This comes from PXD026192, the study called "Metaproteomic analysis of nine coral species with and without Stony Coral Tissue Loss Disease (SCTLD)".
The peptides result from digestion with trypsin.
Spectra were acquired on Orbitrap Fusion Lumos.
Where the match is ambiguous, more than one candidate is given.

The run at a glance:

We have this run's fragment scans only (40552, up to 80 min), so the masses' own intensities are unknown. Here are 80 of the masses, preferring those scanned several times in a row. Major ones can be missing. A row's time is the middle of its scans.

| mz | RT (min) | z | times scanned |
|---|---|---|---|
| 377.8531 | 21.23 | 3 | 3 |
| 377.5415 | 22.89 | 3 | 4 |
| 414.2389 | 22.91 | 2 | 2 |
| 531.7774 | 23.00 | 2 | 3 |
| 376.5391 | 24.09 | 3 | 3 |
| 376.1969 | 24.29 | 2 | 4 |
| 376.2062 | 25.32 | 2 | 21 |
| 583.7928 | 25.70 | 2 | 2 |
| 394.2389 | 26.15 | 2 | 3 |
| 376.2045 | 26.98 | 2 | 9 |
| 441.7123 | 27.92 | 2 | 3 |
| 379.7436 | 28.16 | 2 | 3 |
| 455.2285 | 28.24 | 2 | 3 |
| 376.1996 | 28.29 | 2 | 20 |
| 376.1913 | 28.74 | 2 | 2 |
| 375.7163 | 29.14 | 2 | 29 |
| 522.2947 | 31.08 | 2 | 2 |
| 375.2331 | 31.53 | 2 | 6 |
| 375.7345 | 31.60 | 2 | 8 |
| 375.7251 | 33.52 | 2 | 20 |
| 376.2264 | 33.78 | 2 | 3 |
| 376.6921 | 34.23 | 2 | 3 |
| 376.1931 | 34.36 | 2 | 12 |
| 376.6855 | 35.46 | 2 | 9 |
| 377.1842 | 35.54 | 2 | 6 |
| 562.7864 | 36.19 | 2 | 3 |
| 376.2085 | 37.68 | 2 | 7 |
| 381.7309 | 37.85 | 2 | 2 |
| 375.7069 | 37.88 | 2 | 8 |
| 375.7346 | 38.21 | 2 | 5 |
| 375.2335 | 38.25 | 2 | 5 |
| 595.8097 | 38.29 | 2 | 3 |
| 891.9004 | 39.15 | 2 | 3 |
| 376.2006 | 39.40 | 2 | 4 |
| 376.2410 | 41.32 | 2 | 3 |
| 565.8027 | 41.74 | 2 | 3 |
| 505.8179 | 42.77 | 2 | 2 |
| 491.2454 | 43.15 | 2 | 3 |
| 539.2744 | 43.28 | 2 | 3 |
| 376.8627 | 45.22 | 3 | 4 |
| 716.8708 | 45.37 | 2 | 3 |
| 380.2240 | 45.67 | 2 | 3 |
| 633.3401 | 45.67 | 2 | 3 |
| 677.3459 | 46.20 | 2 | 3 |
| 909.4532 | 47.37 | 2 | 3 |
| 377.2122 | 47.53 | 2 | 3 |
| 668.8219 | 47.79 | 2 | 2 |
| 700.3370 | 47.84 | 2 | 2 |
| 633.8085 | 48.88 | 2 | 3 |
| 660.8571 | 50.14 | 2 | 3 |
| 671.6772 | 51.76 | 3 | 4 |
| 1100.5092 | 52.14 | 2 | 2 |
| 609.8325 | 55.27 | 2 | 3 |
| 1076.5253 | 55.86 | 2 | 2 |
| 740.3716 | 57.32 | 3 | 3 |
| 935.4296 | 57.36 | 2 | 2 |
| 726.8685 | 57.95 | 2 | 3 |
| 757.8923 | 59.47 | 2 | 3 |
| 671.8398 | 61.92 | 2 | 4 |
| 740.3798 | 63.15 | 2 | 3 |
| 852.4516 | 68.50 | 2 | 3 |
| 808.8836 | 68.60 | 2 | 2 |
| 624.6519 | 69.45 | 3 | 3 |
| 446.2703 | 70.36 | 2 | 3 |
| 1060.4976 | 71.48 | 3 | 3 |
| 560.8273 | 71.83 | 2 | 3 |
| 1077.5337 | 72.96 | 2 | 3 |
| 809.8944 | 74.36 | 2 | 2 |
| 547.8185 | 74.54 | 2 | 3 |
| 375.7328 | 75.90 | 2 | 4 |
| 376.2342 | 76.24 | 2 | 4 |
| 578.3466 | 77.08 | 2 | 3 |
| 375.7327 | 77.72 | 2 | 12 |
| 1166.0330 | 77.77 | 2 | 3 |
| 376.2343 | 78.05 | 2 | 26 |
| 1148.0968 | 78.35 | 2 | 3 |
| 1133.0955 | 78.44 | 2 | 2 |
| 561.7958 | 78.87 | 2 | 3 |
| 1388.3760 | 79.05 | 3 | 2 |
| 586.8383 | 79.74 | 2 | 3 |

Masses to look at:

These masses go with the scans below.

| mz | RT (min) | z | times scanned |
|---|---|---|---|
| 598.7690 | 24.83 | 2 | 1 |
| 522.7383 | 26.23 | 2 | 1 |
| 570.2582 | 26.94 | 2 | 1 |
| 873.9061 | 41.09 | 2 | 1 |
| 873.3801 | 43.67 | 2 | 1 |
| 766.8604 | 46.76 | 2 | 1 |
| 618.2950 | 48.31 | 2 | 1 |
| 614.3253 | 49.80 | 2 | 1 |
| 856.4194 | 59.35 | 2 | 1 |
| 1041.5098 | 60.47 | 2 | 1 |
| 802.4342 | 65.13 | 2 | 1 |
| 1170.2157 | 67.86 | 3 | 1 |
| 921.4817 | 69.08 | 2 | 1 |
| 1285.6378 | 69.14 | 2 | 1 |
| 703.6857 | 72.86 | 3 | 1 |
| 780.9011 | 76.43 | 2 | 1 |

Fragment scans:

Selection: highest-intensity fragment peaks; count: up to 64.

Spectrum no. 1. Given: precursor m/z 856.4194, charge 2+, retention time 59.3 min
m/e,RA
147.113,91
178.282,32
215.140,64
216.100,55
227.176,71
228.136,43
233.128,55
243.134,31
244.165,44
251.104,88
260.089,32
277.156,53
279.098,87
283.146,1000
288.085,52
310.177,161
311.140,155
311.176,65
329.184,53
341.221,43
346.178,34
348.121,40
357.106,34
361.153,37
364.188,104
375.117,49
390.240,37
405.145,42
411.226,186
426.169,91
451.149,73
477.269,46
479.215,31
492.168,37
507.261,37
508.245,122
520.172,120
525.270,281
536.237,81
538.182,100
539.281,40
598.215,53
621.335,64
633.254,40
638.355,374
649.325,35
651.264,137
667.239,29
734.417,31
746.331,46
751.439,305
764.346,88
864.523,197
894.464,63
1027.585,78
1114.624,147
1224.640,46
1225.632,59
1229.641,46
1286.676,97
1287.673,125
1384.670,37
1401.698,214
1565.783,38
Peak assignments:
147.113	y1
216.100	internal-NT
227.176	internal-II
228.136	internal-LN
251.104	internal-SY
260.089	internal-GDS
277.156	internal-YI
279.098	internal-YD
283.146	a2
288.085	internal-DGD
310.177	y2
311.140	b2
329.184	internal-LNT
341.221	internal-ILN
346.178	internal-SYI-H2O
364.188	internal-SYI
375.117	internal-DGDS
390.240	internal-YII
411.226	y3
426.169	b3
451.149	internal-YDGD
479.215	internal-DSYI
507.261	y4-H2O
508.245	y4-NH3
525.270	y4
598.215	b5
621.335	y5-NH3
638.355	y5
667.239	b6-H2O
734.417	y6-NH3
751.439	y6
864.523	y7
1027.585	y8
1114.624	y9
1229.641	y10
1286.676	y11
1287.673	y11 13C
1384.670	y12-NH3
1401.698	y12
Putative IDs:
1. FYDGDSYIILNTYK: 99%

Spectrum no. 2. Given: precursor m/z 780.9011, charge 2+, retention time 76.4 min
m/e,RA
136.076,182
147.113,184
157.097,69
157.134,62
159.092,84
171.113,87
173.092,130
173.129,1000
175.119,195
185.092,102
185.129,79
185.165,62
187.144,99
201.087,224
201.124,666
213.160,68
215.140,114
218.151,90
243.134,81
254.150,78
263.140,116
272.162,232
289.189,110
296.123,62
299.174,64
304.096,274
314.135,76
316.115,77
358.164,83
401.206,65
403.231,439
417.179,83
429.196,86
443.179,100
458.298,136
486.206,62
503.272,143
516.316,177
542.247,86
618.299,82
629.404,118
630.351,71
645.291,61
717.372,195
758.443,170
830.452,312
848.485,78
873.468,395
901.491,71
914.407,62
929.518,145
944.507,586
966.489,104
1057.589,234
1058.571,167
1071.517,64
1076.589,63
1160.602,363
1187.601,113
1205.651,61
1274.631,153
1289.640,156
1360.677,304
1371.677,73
Peak assignments:
147.113	y1
157.134	internal-IA-CO
173.092	internal-AE-CO
173.129	a2
185.129	internal-IA
201.087	internal-AE
201.124	b2
215.140	internal-EL-CO
218.151	y2
243.134	internal-EL
254.150	b3-H2O
272.162	b3
289.189	y3
299.174	internal-INA
304.096	internal-AEC
316.115	internal-ADE
358.164	internal-DEL
401.206	b4
403.231	y4
417.179	internal-IAEC
429.196	internal-LADE
486.206	b5-H2O
516.316	y5
629.404	y6
758.443	y7
873.468	y8
944.507	y9
1057.589	y10
1160.602	y11
1289.640	y12
1360.677	y13
Putative IDs:
1. SIAECLADELINAAK: 99%

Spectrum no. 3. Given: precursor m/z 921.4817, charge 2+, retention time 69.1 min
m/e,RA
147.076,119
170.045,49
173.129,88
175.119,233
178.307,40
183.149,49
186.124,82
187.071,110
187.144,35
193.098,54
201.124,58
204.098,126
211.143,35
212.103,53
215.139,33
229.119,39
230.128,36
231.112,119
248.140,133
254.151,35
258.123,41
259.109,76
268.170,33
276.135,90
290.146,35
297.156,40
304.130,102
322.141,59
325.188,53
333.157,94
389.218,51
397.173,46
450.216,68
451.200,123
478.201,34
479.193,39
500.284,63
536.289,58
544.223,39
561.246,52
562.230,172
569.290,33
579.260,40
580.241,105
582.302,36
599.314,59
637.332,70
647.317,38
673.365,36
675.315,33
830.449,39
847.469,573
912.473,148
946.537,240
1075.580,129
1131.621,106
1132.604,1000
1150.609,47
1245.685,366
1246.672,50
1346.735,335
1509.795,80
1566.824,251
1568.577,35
Peak assignments:
175.119	y1
183.149	internal-PI-CO
187.071	internal-GE
187.144	internal-TI-CO
201.124	internal-EV-CO
211.143	internal-PI
215.139	internal-TI
229.119	internal-EV
248.140	a2
258.123	b2-H2O
259.109	b2-NH3
276.135	b2
290.146	y2
304.130	internal-GYT-H2O
322.141	internal-GYT
333.157	b3
389.218	y3
479.193	b4-NH3
536.289	y4
579.260	b5-H2O
580.241	b5-NH3
637.332	y5
830.449	y7-NH3
847.469	y7
912.473	precursor-H2O++
946.537	y8
1075.580	y9
1132.604	y10
1245.685	y11
1346.735	y12
1509.795	y13
1566.824	y14
Putative IDs:
1. QFGYTIGEVPITFVDR: 99%

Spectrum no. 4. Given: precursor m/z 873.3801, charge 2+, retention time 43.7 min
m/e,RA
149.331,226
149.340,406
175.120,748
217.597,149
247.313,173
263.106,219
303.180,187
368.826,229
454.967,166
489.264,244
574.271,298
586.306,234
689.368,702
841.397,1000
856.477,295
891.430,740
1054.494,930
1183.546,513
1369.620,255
Peak assignments:
175.120	y1
263.106	b2
303.180	y2
689.368	y6
891.430	y8
1054.494	y9
1183.546	y10
1369.620	y11
Putative IDs:
1. FDNWEYSDSGIEQR: 99%

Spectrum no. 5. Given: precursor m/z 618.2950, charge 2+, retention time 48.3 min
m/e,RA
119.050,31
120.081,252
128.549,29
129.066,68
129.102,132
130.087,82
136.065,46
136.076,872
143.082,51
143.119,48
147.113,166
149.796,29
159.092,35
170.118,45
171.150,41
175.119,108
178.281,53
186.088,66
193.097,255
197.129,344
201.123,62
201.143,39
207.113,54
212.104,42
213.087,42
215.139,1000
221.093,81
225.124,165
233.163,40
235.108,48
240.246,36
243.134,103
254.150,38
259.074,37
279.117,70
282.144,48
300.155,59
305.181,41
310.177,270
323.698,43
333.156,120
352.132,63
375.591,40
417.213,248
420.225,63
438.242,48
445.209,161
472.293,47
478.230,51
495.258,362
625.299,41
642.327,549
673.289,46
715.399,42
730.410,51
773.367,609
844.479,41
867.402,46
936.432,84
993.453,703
Peak assignments:
120.081	imm(F)
129.102	y1-H2O
130.087	y1-NH3
136.076	imm(Y)
147.113	y1
186.088	internal-GQ
193.097	internal-GY-CO
215.139	a2
221.093	internal-GY
225.124	b2-H2O
243.134	b2
279.117	internal-MF
282.144	b3-H2O
300.155	b3
310.177	y2
333.156	internal-FGQ
352.132	internal-GYM
420.225	y3-H2O
445.209	b4-H2O
478.230	y4-NH3
495.258	y4
625.299	y5-NH3
642.327	y5
773.367	y6
936.432	y7
993.453	y8
Putative IDs:
1. EIGYMFGQYK: 99%

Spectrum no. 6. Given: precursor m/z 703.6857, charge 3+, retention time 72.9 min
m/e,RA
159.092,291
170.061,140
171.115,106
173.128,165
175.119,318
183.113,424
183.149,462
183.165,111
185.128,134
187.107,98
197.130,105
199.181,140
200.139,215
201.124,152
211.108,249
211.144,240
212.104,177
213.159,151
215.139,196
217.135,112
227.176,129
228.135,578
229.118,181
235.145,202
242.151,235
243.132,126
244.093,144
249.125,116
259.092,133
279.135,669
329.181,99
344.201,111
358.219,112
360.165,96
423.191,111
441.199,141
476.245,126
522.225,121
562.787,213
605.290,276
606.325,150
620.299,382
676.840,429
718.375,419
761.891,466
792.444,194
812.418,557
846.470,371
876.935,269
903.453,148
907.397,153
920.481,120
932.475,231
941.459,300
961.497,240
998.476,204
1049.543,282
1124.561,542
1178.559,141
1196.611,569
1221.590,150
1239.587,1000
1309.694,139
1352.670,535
Peak assignments:
171.115	internal-GL
175.119	y1
199.181	internal-LI-CO
200.139	a2
201.124	internal-ID-CO
211.108	b2-NH3
215.139	internal-LE-CO
227.176	internal-LI
228.135	b2
229.118	internal-ID
243.132	internal-LE
244.093	internal-NE
259.092	internal-EE
329.181	a3
476.245	y4
562.787	y9++
605.290	y5
620.299	y10++
676.840	y11++
718.375	y6
761.891	y13++
812.418	y14++
846.470	y7
876.935	y15++
941.459	y16++
961.497	y8
998.476	y17++
1124.561	y9
1239.587	y10
1352.670	y11
Putative IDs:
1. LNEETGLIDYDKLEETAR: 99%

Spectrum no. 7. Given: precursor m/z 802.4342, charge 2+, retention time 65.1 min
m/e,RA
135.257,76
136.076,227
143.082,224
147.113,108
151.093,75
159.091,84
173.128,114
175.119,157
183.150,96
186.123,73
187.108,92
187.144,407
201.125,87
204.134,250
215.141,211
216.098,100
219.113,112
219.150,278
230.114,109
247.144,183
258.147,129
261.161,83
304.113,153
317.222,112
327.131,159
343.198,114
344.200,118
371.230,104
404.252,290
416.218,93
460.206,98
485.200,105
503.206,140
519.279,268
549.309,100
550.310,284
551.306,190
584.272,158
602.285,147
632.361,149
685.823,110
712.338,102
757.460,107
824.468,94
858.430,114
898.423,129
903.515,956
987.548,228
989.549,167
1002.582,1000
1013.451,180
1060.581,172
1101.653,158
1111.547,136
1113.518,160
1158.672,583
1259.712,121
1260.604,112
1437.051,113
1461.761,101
Peak assignments:
143.082	b2
147.113	y1
186.123	y2-H2O
187.108	y2-NH3
204.134	y2
230.114	b3
317.222	y3
404.252	y4
460.206	b5
519.279	y5
632.361	y6
Putative IDs:
1. AASETGVVSGLIDSIGK: 99%

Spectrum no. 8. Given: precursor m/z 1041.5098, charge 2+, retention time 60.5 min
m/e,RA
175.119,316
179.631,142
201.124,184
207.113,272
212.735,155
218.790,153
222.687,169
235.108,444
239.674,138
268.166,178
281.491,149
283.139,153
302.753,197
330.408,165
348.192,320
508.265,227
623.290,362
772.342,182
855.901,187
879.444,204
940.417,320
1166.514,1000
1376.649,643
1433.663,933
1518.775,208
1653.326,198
Peak assignments:
175.119	y1
207.113	a2
235.108	b2
268.166	internal-GPL
283.139	internal-QGP
348.192	b3
508.265	y3
623.290	y4
940.417	y7
1166.514	y9
1376.649	y11
1433.663	y12
Putative IDs:
1. AYIATQGPLPETESDFWR via the M+1 peak: 99%

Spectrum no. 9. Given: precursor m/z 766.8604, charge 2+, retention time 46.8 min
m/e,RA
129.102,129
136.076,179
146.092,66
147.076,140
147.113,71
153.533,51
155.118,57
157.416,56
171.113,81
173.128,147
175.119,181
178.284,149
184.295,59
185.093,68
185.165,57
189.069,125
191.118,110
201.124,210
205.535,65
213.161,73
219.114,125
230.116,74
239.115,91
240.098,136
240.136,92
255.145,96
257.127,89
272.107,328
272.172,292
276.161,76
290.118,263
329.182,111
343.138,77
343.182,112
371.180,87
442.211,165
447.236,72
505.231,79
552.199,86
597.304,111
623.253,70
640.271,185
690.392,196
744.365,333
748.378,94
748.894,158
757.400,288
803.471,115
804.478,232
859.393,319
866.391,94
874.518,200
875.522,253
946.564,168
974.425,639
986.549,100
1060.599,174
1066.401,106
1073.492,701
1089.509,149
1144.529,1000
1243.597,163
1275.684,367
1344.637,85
Peak assignments:
136.076	imm(Y)
171.113	internal-VA
173.128	internal-TV-CO
175.119	y1
189.069	b2
201.124	internal-TV
272.107	b3-H2O
290.118	b3
329.182	internal-GTVA
371.180	b4-H2O
442.211	b5-H2O
597.304	y5
744.365	y6
859.393	y7
974.425	y8
1073.492	y9
1144.529	y10
1243.597	y11
1344.637	y12
Putative IDs:
1. MGTVAVDDFYTGTR: 99%

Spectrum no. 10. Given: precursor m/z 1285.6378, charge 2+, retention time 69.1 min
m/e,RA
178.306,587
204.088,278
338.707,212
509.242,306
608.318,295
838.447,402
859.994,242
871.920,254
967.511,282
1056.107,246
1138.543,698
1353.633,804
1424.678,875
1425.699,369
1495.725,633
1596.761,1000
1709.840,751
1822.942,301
Peak assignments:
838.447	y8
1138.543	y11
1353.633	y13
1424.678	y14
1495.725	y15
1596.761	y16
1709.840	y17
1822.942	y18
Putative IDs:
1. SVGSSMAQLLTAASQGNESYTGIAAR: 90%

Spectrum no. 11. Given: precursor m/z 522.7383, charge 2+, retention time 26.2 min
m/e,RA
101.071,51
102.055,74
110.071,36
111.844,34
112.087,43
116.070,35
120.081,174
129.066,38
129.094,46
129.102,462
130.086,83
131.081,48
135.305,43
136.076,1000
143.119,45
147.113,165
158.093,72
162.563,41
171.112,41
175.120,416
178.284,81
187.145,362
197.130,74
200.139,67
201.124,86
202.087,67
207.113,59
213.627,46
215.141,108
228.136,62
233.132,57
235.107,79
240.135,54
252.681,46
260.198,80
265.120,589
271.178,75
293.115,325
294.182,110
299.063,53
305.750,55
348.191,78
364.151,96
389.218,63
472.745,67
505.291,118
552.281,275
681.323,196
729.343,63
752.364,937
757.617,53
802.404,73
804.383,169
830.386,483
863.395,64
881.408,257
Peak assignments:
102.055	imm(E)
112.087	imm(R-NH3)
136.076	imm(Y)
158.093	y1-NH3
175.120	y1
265.120	a2
293.115	b2
364.151	b3
389.218	y3
552.281	y4
681.323	y5
752.364	y6
863.395	y7-H2O
881.408	y7
Putative IDs:
1. YEAEYVDR: 95%

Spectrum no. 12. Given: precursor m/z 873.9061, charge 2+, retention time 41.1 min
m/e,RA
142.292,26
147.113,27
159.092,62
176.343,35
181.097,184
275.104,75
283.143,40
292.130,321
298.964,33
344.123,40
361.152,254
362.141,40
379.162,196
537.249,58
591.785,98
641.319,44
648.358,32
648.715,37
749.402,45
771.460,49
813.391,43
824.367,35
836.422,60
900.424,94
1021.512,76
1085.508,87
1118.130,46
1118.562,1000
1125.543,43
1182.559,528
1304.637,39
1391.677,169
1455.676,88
Peak assignments:
159.092	imm(W)
275.104	b2-NH3
283.143	internal-PGQ
292.130	b2
361.152	b3-H2O
362.141	b3-NH3
379.162	b3
591.785	y11++
641.319	y5
749.402	y7-CH4SO
813.391	y7
900.424	y8
1021.512	y10-CH4SO
1085.508	y10
1118.562	y11-CH4SO
1182.559	y11
1304.637	y12-CH4SO
1391.677	y13-CH4SO
1455.676	y13
Putative IDs:
1. YQSWPGQSTAYM[+15.9949]VGR: 99%

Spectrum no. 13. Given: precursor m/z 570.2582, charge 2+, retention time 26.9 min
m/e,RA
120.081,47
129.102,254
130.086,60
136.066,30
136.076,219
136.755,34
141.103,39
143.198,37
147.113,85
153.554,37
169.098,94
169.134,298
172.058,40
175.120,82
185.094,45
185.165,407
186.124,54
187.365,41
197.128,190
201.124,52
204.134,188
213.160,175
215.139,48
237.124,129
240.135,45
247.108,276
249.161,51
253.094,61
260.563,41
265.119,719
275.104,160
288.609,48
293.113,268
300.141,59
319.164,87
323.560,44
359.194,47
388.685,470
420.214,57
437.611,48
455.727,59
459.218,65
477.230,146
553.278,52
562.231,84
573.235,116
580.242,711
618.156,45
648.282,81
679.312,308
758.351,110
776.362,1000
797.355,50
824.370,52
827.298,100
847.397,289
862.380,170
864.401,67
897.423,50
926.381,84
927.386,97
Peak assignments:
129.102	y1-H2O
130.086	y1-NH3
136.076	imm(Y)
141.103	internal-AP-CO
147.113	y1
169.098	internal-AP
169.134	internal-PV-CO
186.124	y2-H2O
197.128	internal-PV
204.134	y2
265.119	a2
275.104	b2-H2O
293.113	b2
300.141	internal-PVC
319.164	y3
388.685	y8++
420.214	y4
459.218	y5-H2O
477.230	y5
562.231	y6-H2O
573.235	internal-PVCGTD
580.242	y6
679.312	y7
758.351	y8-H2O
776.362	y8
847.397	y9
Putative IDs:
1. EYAPVCGTDGK: 99%

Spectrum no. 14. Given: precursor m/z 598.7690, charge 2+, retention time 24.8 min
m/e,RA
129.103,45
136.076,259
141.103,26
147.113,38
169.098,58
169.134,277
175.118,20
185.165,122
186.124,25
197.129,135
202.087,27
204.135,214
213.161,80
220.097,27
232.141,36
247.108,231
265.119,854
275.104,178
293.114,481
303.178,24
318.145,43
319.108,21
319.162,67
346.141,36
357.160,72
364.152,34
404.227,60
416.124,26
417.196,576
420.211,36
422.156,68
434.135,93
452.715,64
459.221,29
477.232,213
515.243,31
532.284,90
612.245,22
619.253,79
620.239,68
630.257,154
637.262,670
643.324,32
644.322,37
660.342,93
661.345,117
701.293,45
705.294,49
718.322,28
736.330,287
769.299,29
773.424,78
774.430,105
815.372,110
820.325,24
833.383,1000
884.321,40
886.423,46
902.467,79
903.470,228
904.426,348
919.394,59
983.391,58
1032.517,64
Compared with scan 13, the neutral mass is about 57.02 Da heavier. Shared peaks include that scan's b2, y1, y2, y3, y4 and y5. Moved by the same mass, divided by the ion's charge: that scan's y6 to 637.262, y7 to 736.330, y8 to 833.383, y8++ to 417.196, y9 to 904.426.
Peak assignments:
129.103	y1-H2O
136.076	imm(Y)
141.103	internal-AP-CO
147.113	y1
169.098	internal-AP
169.134	internal-PV-CO
186.124	y2-H2O
197.129	internal-PV
204.135	y2
265.119	a2
275.104	b2-H2O
293.114	b2
319.108	internal-C[+57.0215]GT
319.162	y3
346.141	b3-H2O
357.160	internal-PVC[+57.0215]
364.152	b3
417.196	y8++
420.211	y4
434.135	internal-C[+57.0215]GTD
452.715	y9++
459.221	y5-H2O
477.232	y5
619.253	y6-H2O
620.239	y6-NH3
630.257	internal-PVC[+57.0215]GTD
637.262	y6
718.322	y7-H2O
736.330	y7
815.372	y8-H2O
833.383	y8
904.426	y9
Putative IDs:
1. EYAPVC[+57.0215]GTDGK: 99%
Further peaks fit a co-eluting peptide: YEELQQTAGR (2+, m/z 597.79): y1 175.118, y2 232.141, y3 303.178, y4 404.227, b3 422.156, y5 532.284, y6 660.342, y7 773.424, y8 902.467

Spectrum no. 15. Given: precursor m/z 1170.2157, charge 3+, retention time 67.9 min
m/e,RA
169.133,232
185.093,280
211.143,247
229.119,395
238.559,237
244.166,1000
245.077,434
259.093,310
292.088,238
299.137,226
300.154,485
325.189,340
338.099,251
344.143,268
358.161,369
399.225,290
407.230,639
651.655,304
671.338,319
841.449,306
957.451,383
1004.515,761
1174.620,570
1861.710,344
Peak assignments:
185.093	internal-SP
229.119	b2
244.166	y2
245.077	internal-DE
259.093	internal-EE
299.137	internal-NSP
300.154	b3
325.189	internal-PVQ
358.161	internal-DEL
399.225	b4
407.230	y3
671.338	y5
841.449	y7
957.451	b9
1004.515	y8
1174.620	y10
Putative IDs:
1. VEAVDELNSPVQC[+57.0215]DIDEEEYGIYAVTYYPK: 90%

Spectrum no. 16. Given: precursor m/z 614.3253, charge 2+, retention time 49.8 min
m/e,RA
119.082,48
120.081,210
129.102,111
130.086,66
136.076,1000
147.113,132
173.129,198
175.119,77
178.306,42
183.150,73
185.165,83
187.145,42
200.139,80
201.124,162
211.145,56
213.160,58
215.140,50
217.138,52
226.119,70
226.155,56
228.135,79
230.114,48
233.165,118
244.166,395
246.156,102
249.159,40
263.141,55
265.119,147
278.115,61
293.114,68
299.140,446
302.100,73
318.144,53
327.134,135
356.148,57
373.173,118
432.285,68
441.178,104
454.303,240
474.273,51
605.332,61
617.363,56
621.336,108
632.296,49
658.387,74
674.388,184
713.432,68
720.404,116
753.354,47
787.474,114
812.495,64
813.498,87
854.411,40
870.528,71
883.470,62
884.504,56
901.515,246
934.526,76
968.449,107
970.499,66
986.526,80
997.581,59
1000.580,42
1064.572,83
Peak assignments:
129.102	y1-H2O
130.086	y1-NH3
136.076	imm(Y)
147.113	y1
183.150	internal-PL-CO
200.139	internal-NL-CO
211.145	internal-PL
226.155	y2-H2O
228.135	internal-NL
244.166	y2
278.115	internal-YN
299.140	a2
318.144	internal-GYP
327.134	b2
441.178	b3
454.303	y4
617.363	y5
674.388	y6
787.474	y7
901.515	y8
1064.572	y9
Putative IDs:
1. YYNLGYPLPK: 99%

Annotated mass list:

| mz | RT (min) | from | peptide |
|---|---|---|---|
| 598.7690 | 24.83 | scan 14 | EYAPVC[+57.0215]GTDGK |
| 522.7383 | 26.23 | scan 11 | YEAEYVDR |
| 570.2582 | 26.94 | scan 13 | EYAPVCGTDGK |
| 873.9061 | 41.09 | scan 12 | YQSWPGQSTAYM[+15.9949]VGR |
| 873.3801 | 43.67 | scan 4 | FDNWEYSDSGIEQR |
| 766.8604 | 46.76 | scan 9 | MGTVAVDDFYTGTR |
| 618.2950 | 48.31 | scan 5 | EIGYMFGQYK |
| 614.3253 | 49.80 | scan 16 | YYNLGYPLPK |
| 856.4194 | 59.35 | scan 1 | FYDGDSYIILNTYK |
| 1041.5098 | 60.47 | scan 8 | AYIATQGPLPETESDFWR via the M+1 peak |
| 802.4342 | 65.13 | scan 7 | AASETGVVSGLIDSIGK |
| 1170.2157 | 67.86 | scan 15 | VEAVDELNSPVQC[+57.0215]DIDEEEYGIYAVTYYPK |
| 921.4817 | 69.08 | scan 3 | QFGYTIGEVPITFVDR |
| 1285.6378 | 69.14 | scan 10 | SVGSSMAQLLTAASQGNESYTGIAAR |
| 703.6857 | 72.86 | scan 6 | LNEETGLIDYDKLEETAR |
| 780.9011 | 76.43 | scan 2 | SIAECLADELINAAK |